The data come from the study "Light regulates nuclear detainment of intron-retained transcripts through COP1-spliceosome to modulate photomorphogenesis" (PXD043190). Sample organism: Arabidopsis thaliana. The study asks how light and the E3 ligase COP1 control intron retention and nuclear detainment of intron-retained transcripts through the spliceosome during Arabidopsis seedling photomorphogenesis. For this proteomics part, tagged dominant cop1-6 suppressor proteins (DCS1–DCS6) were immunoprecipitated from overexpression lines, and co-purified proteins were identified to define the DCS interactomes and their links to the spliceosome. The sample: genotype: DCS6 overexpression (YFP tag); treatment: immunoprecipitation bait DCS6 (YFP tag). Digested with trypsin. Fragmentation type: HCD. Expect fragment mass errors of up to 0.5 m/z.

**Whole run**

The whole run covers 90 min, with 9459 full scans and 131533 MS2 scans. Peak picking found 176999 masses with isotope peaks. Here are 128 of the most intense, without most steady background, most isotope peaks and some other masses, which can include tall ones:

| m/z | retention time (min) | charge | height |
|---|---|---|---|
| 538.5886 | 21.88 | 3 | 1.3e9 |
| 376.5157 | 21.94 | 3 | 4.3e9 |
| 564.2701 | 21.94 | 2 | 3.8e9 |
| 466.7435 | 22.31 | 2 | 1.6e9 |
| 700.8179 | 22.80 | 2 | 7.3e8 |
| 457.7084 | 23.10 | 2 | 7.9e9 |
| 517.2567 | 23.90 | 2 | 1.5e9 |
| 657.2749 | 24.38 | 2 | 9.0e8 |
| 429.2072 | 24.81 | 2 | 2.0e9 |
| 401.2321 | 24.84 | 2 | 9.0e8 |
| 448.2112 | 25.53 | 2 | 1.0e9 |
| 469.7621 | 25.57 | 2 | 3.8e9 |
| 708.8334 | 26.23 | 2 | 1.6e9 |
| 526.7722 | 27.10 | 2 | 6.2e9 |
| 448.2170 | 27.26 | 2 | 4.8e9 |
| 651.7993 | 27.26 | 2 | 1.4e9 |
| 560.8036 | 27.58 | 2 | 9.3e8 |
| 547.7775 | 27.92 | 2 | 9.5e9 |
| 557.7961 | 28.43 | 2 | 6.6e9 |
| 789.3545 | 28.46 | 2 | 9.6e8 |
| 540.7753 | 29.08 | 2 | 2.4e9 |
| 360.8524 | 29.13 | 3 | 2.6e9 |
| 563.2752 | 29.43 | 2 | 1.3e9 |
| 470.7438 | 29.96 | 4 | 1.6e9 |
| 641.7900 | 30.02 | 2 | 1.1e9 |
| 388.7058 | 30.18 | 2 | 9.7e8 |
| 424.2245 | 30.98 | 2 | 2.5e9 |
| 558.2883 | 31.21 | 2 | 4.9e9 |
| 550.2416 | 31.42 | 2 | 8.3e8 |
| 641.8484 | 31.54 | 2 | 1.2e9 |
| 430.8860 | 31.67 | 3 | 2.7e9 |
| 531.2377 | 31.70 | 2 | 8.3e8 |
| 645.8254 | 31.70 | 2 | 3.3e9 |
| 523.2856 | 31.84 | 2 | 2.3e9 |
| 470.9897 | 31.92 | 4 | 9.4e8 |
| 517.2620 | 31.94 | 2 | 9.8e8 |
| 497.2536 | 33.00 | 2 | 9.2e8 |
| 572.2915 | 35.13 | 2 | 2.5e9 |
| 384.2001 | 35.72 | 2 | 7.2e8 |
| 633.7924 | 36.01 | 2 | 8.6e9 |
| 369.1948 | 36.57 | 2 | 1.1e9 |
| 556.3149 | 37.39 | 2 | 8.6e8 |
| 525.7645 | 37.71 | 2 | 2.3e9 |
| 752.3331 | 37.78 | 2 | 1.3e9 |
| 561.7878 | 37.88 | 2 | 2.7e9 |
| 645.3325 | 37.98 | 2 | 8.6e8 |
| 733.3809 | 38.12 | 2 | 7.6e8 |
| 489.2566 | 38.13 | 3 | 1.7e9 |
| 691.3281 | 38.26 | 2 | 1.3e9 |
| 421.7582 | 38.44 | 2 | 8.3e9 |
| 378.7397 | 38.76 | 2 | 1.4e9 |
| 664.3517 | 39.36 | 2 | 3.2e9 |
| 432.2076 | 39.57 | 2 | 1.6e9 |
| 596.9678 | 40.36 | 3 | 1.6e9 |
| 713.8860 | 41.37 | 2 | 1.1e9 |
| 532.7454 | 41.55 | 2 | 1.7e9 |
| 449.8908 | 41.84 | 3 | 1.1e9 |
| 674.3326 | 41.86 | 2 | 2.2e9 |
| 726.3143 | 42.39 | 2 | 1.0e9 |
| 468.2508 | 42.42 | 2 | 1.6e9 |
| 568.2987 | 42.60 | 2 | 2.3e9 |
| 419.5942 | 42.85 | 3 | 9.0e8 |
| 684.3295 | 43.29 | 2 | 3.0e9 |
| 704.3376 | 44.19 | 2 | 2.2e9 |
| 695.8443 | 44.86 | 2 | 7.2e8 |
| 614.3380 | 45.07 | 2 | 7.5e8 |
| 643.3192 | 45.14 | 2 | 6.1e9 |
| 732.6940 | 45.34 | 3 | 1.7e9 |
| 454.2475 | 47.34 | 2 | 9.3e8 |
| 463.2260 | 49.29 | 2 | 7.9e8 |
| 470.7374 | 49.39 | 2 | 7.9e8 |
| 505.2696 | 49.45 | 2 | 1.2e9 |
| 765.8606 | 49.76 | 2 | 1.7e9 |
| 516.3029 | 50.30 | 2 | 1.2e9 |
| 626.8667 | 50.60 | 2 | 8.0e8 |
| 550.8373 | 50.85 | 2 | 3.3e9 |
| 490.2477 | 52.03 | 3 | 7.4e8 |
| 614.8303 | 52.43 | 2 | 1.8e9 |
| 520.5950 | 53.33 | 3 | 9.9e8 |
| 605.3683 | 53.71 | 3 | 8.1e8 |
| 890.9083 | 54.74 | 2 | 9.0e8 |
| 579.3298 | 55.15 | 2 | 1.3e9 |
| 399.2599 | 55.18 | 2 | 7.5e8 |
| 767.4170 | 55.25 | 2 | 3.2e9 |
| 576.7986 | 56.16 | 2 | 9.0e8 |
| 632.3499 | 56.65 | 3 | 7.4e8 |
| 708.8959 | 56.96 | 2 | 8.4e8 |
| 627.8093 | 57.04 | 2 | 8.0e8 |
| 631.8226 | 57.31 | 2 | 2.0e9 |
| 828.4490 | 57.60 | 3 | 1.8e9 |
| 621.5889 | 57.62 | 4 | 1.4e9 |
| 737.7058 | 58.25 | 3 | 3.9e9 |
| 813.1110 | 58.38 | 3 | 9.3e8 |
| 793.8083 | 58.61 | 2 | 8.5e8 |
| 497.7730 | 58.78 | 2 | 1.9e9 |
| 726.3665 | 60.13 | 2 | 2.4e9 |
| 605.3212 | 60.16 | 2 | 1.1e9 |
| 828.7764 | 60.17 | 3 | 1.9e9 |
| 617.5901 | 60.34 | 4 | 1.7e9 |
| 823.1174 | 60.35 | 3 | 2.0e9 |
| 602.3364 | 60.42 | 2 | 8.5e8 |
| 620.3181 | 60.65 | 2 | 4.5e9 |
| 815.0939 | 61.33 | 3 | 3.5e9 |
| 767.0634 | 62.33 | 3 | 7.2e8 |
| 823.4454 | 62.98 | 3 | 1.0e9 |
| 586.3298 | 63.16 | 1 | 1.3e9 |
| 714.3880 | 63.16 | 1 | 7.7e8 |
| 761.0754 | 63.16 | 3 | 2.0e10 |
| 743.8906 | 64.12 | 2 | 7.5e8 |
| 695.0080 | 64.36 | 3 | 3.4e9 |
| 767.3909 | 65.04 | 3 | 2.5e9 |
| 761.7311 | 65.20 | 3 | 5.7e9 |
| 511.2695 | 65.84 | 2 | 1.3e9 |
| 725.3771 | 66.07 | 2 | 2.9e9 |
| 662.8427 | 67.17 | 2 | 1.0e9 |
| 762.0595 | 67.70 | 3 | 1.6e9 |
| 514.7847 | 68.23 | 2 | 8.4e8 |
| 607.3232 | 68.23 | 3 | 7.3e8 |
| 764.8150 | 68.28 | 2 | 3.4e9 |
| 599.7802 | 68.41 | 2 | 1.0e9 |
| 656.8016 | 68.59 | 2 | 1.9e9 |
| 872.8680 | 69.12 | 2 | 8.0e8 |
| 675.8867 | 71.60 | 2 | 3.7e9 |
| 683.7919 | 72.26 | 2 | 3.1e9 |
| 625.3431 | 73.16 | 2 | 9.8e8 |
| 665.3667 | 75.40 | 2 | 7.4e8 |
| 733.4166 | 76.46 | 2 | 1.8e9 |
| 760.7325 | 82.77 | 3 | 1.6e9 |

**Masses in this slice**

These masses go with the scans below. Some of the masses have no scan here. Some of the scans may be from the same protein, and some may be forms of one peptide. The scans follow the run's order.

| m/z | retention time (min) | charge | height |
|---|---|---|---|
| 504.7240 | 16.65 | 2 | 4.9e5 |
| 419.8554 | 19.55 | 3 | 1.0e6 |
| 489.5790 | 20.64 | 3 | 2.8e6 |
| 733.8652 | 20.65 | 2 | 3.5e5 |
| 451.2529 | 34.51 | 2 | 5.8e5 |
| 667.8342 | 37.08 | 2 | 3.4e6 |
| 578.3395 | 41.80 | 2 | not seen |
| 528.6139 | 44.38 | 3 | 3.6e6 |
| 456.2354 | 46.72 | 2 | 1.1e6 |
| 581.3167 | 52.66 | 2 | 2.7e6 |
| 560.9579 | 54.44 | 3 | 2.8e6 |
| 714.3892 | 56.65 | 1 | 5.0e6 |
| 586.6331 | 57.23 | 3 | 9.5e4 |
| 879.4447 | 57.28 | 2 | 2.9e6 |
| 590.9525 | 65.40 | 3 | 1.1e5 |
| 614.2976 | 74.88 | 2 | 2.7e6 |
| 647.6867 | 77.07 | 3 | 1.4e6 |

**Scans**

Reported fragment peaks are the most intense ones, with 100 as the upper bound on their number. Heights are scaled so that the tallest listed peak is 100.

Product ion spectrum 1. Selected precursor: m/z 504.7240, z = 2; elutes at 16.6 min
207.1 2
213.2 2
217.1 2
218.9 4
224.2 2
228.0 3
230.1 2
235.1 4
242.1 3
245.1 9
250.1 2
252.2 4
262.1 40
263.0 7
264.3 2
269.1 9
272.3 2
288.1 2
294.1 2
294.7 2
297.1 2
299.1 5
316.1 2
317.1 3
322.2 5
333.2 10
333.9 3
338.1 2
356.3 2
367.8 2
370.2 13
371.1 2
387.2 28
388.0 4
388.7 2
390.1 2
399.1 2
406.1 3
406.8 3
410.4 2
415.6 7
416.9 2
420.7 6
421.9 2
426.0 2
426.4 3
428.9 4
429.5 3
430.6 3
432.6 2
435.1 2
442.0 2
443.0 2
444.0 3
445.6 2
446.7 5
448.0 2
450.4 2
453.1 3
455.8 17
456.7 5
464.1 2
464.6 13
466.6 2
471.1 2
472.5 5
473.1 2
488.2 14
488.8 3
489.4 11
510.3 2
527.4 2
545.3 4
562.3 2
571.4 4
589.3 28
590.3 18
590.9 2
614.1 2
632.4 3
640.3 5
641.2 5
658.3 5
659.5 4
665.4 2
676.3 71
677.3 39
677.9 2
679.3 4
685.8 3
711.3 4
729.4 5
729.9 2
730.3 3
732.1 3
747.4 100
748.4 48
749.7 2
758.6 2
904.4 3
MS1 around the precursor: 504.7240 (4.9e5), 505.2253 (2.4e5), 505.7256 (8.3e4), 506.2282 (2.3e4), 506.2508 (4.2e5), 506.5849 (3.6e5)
Matches:
1. NM[+15.9949]ASTTPDR	firm, 99%
Source protein: Non-specific lipid-transfer protein 2 (LTP2, Q9S7I3)
Identified fragments:
mz,ion
245.1,b2-NH3
262.1,b2
316.1,b3-NH3
333.2,b3
370.2,y3-NH3
371.1,y3-NH3 M+1
387.2,y3
488.2,y4
589.3,y5
658.3,y6-H2O
676.3,y6
677.3,y6 M+1
729.4,y7-H2O
747.4,y7
748.4,y7 M+1

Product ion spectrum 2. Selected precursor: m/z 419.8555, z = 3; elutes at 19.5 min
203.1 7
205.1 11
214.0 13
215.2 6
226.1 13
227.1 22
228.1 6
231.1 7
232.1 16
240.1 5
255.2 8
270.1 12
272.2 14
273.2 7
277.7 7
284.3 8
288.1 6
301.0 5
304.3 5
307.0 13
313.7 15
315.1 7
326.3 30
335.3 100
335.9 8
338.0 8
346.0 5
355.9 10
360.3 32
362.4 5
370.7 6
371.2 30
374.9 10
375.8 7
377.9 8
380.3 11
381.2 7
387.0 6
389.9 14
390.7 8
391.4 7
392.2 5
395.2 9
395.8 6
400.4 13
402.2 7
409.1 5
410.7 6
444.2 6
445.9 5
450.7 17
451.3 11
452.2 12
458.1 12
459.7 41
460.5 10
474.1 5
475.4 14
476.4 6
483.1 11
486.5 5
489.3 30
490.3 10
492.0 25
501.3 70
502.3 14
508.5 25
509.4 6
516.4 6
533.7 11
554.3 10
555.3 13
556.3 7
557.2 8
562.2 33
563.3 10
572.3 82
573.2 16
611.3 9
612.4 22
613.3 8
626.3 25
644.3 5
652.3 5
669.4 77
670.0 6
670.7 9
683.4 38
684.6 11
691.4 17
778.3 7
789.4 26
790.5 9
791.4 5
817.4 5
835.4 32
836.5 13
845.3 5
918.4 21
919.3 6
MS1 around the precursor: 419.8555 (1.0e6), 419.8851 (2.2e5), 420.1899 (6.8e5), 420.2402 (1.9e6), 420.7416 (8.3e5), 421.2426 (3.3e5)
Matches: none found

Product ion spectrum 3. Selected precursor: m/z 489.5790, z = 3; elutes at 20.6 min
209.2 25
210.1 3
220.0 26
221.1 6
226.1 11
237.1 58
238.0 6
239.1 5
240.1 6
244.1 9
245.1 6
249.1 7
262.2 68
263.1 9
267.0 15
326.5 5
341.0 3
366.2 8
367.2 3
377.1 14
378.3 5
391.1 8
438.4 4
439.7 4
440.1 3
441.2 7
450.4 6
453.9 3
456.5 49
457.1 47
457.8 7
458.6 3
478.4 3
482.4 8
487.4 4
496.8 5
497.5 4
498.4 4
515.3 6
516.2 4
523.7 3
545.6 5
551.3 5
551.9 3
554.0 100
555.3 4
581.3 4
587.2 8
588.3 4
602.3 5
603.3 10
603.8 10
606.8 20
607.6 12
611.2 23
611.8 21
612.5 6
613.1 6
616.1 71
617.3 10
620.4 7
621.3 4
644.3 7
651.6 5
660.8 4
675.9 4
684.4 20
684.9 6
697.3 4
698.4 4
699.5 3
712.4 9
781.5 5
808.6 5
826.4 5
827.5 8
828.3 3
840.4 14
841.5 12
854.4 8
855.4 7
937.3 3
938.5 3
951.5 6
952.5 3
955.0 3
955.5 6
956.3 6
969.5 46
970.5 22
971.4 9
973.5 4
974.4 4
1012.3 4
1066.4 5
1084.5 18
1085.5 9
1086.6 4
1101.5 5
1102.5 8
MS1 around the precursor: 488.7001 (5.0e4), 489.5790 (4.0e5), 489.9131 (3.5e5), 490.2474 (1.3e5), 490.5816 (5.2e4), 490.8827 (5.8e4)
Matches:
1. VHEQTREPLDDK	firm, 99%
Source protein: Pre-mRNA-splicing factor SYF2 (C24_LOCUS7879, A0A5S9WYU9)
Identified fragments:
mz,ion
209.2,a2
237.1,b2
244.1,y2-H2O
262.2,y2
366.2,b3
377.1,y3
456.5,y11+++
587.2,y5
603.8,b10++
606.8,y10-H2O++
616.1,y10++
684.4,y11++
973.5,y8
1084.5,y9-NH3
1085.5,y9-NH3 M+1
1101.5,y9

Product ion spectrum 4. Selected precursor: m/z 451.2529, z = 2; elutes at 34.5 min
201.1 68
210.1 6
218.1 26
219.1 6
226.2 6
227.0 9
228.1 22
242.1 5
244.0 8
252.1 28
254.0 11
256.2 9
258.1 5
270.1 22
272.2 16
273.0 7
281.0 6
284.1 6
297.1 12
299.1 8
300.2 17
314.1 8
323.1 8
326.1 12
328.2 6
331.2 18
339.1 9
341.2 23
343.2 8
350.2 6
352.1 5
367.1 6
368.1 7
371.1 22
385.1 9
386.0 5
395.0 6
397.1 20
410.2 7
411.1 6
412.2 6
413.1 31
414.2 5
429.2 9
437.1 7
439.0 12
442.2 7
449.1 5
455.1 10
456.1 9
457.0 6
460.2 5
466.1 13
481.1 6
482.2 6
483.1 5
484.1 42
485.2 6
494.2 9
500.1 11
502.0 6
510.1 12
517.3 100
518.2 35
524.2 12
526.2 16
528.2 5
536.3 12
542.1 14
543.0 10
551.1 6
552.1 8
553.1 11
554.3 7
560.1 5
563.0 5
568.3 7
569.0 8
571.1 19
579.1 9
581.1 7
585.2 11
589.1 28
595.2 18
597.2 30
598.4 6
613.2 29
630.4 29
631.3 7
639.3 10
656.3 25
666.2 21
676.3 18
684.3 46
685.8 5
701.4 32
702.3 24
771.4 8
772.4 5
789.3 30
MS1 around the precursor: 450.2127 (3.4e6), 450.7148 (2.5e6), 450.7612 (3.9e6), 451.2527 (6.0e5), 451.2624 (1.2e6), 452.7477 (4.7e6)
Matches:
1. EAAIGEIAK	firm, 98%
Source protein: hypothetical protein (AT9943_LOCUS17691, A0A7G2FAG3)
Identified fragments:
mz,ion
201.1,b2
218.1,y2
254.0,b3-H2O
272.2,b3
314.1,y3-NH3
331.2,y3
367.1,b4-H2O
460.2,y4
517.3,y5
518.2,y5 M+1
630.4,y6
631.3,y6 M+1
684.3,b7
701.4,y7

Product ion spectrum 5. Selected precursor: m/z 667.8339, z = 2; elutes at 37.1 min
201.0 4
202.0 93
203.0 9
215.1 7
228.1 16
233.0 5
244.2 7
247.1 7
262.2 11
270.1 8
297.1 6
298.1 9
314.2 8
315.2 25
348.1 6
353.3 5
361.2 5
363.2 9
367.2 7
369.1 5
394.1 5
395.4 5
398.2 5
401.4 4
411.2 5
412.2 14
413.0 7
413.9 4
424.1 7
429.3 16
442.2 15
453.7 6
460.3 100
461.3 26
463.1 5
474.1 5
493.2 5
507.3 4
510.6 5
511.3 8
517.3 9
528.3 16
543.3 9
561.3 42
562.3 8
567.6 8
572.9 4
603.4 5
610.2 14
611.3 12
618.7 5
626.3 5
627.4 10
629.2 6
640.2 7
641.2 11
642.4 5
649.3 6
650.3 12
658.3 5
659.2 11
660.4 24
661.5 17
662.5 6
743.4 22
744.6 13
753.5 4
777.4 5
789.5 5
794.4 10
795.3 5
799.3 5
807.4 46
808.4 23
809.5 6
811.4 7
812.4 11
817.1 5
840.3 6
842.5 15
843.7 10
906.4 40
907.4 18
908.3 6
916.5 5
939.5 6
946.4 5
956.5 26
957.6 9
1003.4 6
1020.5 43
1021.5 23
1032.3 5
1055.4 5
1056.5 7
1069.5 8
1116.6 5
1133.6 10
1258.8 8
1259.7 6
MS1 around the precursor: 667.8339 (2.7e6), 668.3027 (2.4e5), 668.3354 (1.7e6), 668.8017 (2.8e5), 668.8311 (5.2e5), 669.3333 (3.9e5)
Matches:
1. SNLNVM[+15.9949]VTPTDK	firm, 99%
Source protein: Oxygen-evolving enhancer protein 2-1, chloroplastic (PSBP1, Q42029)
Identified fragments:
mz,ion
202.0,b2
244.2,y2-H2O
262.2,y2
297.1,b3-H2O
298.1,b3-NH3
315.2,b3
363.2,y3
411.2,b4-H2O
412.2,b4-NH3
429.3,b4
442.2,y4-H2O
460.3,y4
461.3,y4 M+1
511.3,b5-NH3
528.3,b5
543.3,y5-H2O
561.3,y5
562.3,y5 M+1
658.3,b6-NH3
660.4,y6
789.5,y7-H2O
807.4,y7
808.4,y7 M+1
906.4,y8
907.4,y8 M+1
1020.5,y9
1021.5,y9 M+1
1056.5,b10-NH3
1116.6,y10-NH3
1133.6,y10

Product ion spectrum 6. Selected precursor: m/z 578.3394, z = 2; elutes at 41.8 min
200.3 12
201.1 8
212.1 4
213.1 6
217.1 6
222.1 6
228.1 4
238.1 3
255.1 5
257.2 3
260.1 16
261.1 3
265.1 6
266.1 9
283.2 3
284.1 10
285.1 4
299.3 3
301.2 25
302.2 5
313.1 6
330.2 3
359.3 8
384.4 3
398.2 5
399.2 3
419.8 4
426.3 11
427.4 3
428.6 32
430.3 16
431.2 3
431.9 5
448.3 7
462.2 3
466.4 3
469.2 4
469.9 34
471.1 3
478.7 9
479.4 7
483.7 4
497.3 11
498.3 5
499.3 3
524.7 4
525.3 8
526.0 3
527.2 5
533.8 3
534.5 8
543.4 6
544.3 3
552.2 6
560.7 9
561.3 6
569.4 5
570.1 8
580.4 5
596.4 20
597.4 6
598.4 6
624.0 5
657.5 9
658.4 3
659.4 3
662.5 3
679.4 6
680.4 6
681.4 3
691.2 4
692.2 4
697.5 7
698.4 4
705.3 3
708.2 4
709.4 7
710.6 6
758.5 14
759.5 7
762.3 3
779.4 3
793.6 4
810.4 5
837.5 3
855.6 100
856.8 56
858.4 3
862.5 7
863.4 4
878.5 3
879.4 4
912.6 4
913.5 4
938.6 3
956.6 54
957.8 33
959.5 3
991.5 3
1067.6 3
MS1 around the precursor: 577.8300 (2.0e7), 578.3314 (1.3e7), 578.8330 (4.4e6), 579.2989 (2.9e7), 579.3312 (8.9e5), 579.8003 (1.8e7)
Matches:
1. AQTPTNIAVIK	firm, 99%
Source protein: Diphosphomevalonate decarboxylase MVD1, peroxisomal (MVD1, O23722) (or a close relative)
Identified fragments:
mz,ion
260.1,y2
283.2,b3-H2O
284.1,b3-NH3
301.2,b3
359.3,y3
398.2,b4
428.6,y8++
430.3,y4
431.2,y4 M+1
469.9,y9-H2O++
478.7,y9++
543.4,y5
544.3,y5 M+1
596.4,b6-NH3
597.4,b6-NH3 M+1
657.5,y6
658.4,y6 M+1
709.4,b7-NH3
758.5,y7
759.5,y7 M+1
855.6,y8
878.5,b9-H2O
938.6,y9-H2O
956.6,y9
991.5,b10-H2O

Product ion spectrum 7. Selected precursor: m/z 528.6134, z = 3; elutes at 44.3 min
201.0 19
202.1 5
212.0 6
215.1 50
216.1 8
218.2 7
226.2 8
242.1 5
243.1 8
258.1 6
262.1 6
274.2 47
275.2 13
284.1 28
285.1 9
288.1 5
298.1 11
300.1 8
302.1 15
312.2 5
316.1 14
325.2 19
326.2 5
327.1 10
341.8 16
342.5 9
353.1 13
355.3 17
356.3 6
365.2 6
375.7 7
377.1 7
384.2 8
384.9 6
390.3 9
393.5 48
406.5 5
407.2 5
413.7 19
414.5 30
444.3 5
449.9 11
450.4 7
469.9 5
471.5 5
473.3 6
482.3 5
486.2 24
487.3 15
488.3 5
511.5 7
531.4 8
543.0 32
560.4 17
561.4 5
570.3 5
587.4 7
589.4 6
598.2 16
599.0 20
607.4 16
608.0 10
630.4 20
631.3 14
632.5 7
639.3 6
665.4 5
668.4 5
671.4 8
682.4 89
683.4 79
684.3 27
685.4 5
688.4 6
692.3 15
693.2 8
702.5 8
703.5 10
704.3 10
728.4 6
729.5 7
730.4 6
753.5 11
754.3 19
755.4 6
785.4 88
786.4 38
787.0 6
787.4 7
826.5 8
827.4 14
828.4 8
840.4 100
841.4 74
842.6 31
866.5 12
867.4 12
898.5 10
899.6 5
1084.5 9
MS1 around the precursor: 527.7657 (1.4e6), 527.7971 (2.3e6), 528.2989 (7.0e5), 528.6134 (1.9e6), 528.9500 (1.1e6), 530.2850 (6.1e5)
Matches:
1. EAGLEGELPQGIKDK	firm, 98%
Source protein: Diphosphomevalonate decarboxylase MVD1, peroxisomal (MVD1, O23722)
Identified fragments:
mz,ion
201.0,b2
258.1,b3
262.1,y2
353.1,b4-H2O
390.3,y3
393.5,y7++
449.9,y8++
482.3,b5-H2O
543.0,y10++
560.4,y5
561.4,y5 M+1
598.2,b12++ or y11-H2O++
607.4,y11++
671.4,y6-NH3
688.4,y6
692.3,y13++
785.4,y7
786.4,y7 M+1
898.5,y8
899.6,y8 M+1
1084.5,y10

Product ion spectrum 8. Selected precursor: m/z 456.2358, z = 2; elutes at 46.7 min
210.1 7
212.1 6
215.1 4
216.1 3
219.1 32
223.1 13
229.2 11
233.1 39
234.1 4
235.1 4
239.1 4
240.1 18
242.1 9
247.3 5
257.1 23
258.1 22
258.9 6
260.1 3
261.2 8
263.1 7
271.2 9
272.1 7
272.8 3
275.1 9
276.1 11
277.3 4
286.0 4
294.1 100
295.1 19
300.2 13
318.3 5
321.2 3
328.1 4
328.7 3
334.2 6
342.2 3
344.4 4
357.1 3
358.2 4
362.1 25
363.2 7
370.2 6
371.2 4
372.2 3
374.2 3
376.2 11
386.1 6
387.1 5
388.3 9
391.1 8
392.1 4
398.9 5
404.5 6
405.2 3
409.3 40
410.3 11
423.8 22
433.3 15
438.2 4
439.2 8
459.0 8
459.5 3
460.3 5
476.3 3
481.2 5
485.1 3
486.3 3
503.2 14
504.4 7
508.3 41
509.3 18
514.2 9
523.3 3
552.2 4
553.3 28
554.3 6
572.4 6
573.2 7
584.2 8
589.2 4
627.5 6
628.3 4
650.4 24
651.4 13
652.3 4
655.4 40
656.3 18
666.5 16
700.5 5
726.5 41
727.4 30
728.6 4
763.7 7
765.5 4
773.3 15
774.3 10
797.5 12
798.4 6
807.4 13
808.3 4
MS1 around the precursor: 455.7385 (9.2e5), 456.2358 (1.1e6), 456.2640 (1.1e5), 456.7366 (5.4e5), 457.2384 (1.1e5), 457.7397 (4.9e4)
Matches:
1. NAAFVDFK	firm, 99%
Source protein: U11/U12 small nuclear ribonucleoprotein 65 kDa protein (SNRNP65, Q8RWV8)
Identified fragments:
mz,ion
229.2,a3
239.1,b3-H2O
240.1,b3-NH3
257.1,b3
276.1,y2-H2O
294.1,y2
409.3,y3
410.3,y3 M+1
503.2,b5
508.3,y4
509.3,y4 M+1
655.4,y5
656.3,y5 M+1
726.5,y6
797.5,y7
798.4,y7 M+1

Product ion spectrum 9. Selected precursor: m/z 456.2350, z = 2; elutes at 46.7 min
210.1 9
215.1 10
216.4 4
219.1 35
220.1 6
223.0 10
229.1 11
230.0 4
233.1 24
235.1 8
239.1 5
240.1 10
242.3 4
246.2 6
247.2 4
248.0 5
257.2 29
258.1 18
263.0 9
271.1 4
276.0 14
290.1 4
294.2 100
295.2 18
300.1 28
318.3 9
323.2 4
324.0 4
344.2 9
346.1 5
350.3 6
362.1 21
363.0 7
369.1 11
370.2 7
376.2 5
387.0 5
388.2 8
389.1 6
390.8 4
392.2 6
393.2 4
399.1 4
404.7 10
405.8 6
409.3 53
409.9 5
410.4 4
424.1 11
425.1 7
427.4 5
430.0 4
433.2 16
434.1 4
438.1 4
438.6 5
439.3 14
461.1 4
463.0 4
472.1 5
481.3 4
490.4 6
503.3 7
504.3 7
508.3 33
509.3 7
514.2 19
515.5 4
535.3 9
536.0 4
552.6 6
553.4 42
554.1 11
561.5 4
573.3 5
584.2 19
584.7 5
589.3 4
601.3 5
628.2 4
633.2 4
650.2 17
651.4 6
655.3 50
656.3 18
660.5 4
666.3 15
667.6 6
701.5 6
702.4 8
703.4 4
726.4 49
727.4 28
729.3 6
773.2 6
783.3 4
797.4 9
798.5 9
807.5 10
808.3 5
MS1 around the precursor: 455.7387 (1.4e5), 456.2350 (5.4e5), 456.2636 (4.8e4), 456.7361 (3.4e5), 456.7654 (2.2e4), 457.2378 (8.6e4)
The same precursor as scan 8 and at about the same time. Recurring here: scan 8's b3, b5, y2, y3, y4, y5, y6 and y7.
Matches:
1. NAAFVDFK	firm, 99%
Source protein: U11/U12 small nuclear ribonucleoprotein 65 kDa protein (SNRNP65, Q8RWV8)
Identified fragments:
mz,ion
229.1,a3
239.1,b3-H2O
240.1,b3-NH3
257.2,b3
294.2,y2
392.2,y3-NH3
409.3,y3
503.3,b5
508.3,y4
509.3,y4 M+1
601.3,b6-NH3
655.3,y5
656.3,y5 M+1
726.4,y6
727.4,y6 M+1
797.4,y7

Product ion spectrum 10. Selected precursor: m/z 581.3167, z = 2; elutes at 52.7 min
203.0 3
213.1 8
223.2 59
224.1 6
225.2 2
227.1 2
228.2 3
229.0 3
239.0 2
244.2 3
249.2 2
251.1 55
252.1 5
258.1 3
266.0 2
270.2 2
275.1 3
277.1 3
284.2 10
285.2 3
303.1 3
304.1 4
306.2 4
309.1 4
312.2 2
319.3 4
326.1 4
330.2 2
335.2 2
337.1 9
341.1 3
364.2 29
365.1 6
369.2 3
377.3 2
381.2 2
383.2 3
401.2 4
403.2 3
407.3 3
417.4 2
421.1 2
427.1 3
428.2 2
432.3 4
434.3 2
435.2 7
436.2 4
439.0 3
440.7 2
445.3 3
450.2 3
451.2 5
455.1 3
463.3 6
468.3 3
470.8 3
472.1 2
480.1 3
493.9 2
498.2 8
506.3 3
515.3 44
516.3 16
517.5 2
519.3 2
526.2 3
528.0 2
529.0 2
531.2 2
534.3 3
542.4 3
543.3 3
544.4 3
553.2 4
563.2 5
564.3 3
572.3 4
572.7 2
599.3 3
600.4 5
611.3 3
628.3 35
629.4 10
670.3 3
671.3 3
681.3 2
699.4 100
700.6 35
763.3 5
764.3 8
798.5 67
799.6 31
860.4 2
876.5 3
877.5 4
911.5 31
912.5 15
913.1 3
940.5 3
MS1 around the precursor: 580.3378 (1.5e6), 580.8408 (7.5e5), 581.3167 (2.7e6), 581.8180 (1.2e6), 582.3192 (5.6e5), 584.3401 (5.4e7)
Matches:
1. SYLVALPNER	firm, 99%
Source protein: AT4g30010/F6G3_40 (At4g30010, Q9SZV4)
Identified fragments:
mz,ion
223.2,a2
251.1,b2
304.1,y2
364.2,b3
365.1,b3 M+1
435.2,a4
445.3,b4-H2O
463.3,b4
498.2,y4-NH3
515.3,y4
534.3,b5
628.3,y5
699.4,y6
700.6,y6 M+1
798.5,y7
799.6,y7 M+1
911.5,y8
912.5,y8 M+1

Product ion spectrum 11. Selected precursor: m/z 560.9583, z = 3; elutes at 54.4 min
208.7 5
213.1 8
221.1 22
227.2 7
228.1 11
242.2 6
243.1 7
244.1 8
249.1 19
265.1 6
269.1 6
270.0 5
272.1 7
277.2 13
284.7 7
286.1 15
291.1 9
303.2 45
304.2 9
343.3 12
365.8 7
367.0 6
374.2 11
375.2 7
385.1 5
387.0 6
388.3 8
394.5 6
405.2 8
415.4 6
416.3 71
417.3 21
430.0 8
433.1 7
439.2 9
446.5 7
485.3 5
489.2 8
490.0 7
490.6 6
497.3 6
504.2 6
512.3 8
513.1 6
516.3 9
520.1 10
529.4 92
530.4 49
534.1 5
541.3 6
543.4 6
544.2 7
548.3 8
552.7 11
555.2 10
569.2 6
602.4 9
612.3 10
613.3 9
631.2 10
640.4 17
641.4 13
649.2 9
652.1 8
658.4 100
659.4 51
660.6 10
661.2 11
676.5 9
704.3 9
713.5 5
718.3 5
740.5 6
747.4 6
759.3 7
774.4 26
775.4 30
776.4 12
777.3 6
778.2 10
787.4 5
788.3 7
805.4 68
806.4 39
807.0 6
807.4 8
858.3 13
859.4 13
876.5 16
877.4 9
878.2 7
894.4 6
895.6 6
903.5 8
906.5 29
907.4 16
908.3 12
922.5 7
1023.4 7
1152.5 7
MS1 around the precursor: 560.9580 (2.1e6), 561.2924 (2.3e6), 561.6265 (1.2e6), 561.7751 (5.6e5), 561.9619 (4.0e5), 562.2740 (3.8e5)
Matches:
1. VKDPDGYTFELIQR	firm, 99%
Source protein: Lactoylglutathione lyase GLX1 (GLX1, O65398)
Identified fragments:
mz,ion
208.7,y3++
221.1,b4++
228.1,b2
303.2,y2
343.3,b3
388.3,b7++
416.3,y3
417.3,y3 M+1
512.3,b9++ or y4-NH3
529.4,y4
555.2,b5
612.3,b6
640.4,y5-H2O
658.4,y5
659.4,y5 M+1
775.4,b7
776.4,b7 M+1
805.4,y6
806.4,y6 M+1
859.4,b8-NH3
876.5,b8
877.4,b8 M+1
906.5,y7
907.4,y7 M+1
1023.4,b9
1152.5,b10

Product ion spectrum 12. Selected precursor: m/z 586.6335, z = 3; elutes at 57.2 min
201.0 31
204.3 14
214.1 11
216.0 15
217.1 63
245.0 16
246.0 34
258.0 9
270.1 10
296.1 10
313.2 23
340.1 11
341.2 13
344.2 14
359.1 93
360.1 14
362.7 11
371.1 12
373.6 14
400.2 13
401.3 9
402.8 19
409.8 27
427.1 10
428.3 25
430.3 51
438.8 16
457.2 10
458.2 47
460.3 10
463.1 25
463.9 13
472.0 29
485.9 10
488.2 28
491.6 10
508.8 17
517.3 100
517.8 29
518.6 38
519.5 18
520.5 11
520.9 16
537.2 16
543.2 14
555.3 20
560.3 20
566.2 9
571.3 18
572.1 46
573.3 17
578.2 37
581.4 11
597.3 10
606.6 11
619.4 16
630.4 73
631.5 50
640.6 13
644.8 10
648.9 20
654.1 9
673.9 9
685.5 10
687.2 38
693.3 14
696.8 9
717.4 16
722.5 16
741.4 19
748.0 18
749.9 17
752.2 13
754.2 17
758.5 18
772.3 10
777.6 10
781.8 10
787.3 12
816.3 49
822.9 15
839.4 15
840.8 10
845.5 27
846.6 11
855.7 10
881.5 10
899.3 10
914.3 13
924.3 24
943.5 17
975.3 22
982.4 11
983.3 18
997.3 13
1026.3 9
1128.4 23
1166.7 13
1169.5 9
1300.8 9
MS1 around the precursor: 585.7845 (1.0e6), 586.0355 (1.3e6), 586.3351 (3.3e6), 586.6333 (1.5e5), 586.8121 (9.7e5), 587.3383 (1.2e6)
Matches:
1. LMNVNEDPSQLSAIAR	firm, 99%
Source protein: Diphosphomevalonate decarboxylase MVD1, peroxisomal (MVD1, O23722)
Identified fragments:
mz,ion
217.1,a2
245.0,b2
246.0,y2
341.2,y3-H2O or b3-H2O
359.1,y3 or b3
430.3,y4
457.2,b8++
458.2,b4
472.0,y9++
517.3,y5
572.1,b5
573.3,b5 M+1
630.4,y6
741.4,y7-NH3
758.5,y7
816.3,b7
822.9,y15++
845.5,y8
846.6,y8 M+1
1128.4,b10

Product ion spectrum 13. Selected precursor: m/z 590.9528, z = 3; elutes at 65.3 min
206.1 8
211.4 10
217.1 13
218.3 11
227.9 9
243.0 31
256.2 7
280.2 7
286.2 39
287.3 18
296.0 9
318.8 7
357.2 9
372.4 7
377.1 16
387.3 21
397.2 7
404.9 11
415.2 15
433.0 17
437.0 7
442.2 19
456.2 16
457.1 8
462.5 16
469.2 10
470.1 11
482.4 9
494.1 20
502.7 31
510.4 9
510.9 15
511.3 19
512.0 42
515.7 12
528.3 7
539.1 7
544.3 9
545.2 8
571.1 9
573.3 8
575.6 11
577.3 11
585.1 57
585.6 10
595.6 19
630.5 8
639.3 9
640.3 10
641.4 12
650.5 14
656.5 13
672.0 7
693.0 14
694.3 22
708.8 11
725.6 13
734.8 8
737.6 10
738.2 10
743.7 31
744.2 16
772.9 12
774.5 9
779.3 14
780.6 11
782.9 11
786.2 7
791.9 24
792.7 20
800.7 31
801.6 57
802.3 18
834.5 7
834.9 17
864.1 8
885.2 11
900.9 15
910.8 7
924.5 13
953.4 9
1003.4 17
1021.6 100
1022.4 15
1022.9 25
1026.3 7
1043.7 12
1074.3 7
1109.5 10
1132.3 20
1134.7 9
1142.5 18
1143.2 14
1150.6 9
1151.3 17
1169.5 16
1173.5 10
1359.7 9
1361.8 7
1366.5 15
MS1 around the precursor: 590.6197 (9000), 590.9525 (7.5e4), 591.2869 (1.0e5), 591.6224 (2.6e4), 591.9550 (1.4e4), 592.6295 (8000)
Matches:
1. GIDTSEFPWRLPESH	firm, 99%
Source protein: UDP-N-acetylmuramoyl-L-alanyl-D-glutamate--2,6-diaminopimelate ligase MurE homolog, chloroplastic (MURE, F4I3P9)
Identified fragments:
mz,ion
243.0,y2
286.2,b3
372.4,y3
387.3,b4
456.2,b5-H2O
469.2,y4
511.3,y8++
595.6,b10++
693.0,y11++
738.2,y6
743.7,y12++
800.7,y13++
924.5,y7
1021.6,y8
1022.4,y8 M+1

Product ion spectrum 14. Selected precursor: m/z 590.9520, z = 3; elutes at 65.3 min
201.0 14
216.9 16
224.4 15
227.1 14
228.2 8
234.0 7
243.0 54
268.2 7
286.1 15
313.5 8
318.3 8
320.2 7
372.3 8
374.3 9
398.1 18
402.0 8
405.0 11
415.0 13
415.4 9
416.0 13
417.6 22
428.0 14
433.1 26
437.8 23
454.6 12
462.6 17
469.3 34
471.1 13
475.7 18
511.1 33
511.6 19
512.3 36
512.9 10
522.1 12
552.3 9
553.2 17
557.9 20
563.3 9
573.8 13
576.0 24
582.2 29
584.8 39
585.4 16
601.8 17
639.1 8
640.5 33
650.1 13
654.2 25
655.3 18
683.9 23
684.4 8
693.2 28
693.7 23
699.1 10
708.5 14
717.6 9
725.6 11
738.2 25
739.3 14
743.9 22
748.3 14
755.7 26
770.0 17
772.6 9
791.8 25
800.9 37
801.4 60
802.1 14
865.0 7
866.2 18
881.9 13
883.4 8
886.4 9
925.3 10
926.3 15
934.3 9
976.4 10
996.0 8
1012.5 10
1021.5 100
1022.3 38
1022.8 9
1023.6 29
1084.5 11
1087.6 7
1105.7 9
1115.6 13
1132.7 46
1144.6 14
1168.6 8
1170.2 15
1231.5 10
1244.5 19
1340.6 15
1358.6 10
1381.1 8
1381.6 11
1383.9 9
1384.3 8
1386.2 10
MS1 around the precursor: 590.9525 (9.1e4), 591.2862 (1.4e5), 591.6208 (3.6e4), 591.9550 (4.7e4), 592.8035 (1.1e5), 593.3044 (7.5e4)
Same precursor as scan 13 and at about the same time. The peaks in common include that scan's b3, y2, y3, y4, y8, y8++, y11++ and y13++.
Matches:
1. GIDTSEFPWRLPESH	firm, 99%
Source protein: UDP-N-acetylmuramoyl-L-alanyl-D-glutamate--2,6-diaminopimelate ligase MurE homolog, chloroplastic (MURE, F4I3P9)
Identified fragments:
mz,ion
243.0,y2
268.2,b3-H2O
286.1,b3
372.3,y3
469.3,y4
511.1,y8++
582.2,y5
584.8,y9++
640.5,y10-H2O++
693.2,y11++
800.9,y13++
1021.5,y8
1022.3,y8 M+1
1168.6,y9

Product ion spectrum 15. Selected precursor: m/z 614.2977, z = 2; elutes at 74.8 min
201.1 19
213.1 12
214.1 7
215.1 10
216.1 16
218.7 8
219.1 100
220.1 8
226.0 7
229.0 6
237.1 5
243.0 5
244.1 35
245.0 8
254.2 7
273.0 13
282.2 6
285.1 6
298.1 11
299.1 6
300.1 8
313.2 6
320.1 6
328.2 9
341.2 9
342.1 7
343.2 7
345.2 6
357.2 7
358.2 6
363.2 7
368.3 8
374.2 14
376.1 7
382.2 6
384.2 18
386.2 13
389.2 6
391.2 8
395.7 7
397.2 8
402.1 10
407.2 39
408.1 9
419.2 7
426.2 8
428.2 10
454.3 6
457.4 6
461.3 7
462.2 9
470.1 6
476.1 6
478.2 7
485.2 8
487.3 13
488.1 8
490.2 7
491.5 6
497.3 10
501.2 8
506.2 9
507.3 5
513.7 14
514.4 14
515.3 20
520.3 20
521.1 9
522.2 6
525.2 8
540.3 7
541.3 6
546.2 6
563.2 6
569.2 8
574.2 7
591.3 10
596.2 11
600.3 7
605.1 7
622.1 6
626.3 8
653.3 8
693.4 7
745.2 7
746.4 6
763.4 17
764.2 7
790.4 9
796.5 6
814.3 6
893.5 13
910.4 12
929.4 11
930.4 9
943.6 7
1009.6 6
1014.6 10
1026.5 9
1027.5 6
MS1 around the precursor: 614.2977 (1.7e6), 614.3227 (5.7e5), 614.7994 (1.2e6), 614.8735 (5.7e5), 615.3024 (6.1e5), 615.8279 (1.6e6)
Matches:
1. NEYLAGDFVSL	firm, 99%
Source protein: Glutathione S-transferase F10 (GSTF10, P42761)
Identified fragments:
mz,ion
201.1,y2-H2O
216.1,a2
219.1,y2
226.0,b2-H2O
244.1,b2
389.2,b3-H2O
407.2,b3
408.1,b3 M+1
520.3,b4
521.1,b4 M+1
574.2,b5-NH3
591.3,b5
745.2,b7-H2O
763.4,b7
764.2,b7 M+1
910.4,b8
1009.6,b9

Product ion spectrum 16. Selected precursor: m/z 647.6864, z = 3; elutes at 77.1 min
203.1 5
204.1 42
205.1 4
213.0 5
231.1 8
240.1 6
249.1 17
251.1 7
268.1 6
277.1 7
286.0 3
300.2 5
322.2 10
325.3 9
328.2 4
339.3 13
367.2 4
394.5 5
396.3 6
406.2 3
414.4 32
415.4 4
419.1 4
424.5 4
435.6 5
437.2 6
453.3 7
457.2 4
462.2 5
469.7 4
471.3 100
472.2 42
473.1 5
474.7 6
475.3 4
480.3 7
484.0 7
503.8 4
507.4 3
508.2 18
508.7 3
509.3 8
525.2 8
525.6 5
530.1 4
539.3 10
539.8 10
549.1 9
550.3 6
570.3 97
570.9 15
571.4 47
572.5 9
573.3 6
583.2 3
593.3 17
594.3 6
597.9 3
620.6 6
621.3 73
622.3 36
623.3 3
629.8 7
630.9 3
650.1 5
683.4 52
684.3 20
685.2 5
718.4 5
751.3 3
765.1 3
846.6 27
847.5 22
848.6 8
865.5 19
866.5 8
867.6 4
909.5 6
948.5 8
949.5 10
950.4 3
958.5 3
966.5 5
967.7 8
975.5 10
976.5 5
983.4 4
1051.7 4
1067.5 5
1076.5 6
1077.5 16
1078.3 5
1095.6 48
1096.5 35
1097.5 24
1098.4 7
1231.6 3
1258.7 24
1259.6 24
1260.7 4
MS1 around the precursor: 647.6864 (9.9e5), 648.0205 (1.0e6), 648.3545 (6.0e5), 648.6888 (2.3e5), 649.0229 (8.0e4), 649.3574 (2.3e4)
Matches:
1. ADLAHLPFTEYLVGPIGK	firm, 99%
Source protein: Glutathione S-transferase F10 (GSTF10, P42761)
Identified fragments:
mz,ion
204.1,y2
414.4,y4
415.4,y4 M+1
471.3,y5
472.2,y5 M+1
508.2,b5
539.3,y10++ or b10-H2O++
570.3,y6
593.3,a6
621.3,b6
622.3,b6 M+1
629.8,b11++
683.4,y7
684.3,y7 M+1
718.4,b7
846.6,y8
865.5,b8
866.5,b8 M+1
948.5,b9-H2O
966.5,b9
975.5,y9
976.5,y9 M+1
1076.5,y10
1077.5,b10-H2O
1078.3,b10-H2O M+1
1095.6,b10
1096.5,b10 M+1
1258.7,b11
1259.6,b11 M+1

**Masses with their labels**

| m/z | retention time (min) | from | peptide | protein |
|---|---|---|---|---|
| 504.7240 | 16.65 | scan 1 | NM[+15.9949]ASTTPDR | LTP2 |
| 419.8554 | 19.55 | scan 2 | unknown | - |
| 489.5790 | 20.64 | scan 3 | VHEQTREPLDDK | Pre-mRNA-splicing factor SYF2 (A0A5S9WYU9) |
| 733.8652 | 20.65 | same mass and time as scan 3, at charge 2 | VHEQTREPLDDK | Pre-mRNA-splicing factor SYF2 (A0A5S9WYU9) |
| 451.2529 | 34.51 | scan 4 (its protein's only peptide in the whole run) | EAAIGEIAK | hypothetical protein (A0A7G2FAG3) (rests on one peptide) |
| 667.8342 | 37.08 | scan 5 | SNLNVM[+15.9949]VTPTDK | PSBP1 |
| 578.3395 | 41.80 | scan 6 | AQTPTNIAVIK | MVD1 (or a close relative) |
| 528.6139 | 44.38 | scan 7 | EAGLEGELPQGIKDK | MVD1 |
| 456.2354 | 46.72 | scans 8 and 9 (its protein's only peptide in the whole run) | NAAFVDFK | SNRNP65 (rests on one peptide) |
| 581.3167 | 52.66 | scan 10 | SYLVALPNER | AT4g30010/F6G3_40 (Q9SZV4) |
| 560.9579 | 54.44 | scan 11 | VKDPDGYTFELIQR | GLX1 |
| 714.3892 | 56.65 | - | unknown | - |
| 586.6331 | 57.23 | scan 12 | LMNVNEDPSQLSAIAR | MVD1 |
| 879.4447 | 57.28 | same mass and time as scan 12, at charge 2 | LMNVNEDPSQLSAIAR | MVD1 |
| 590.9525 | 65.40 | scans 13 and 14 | GIDTSEFPWRLPESH | MURE |
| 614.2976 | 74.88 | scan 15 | NEYLAGDFVSL | GSTF10 |
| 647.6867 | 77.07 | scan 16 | ADLAHLPFTEYLVGPIGK | GSTF10 |

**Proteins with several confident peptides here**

- Scans 6, 7 and 12: 3 peptides of Diphosphomevalonate decarboxylase MVD1, peroxisomal (MVD1, O23722). These scans cover residues 12-22, 143-158 and 357-371 of its 412 residues. 1 of the peptides could also come from a close relative.
- Scans 15 and 16: 2 peptides of Glutathione S-transferase F10 (GSTF10, P42761). These scans cover residues 153-181 of its 215 residues.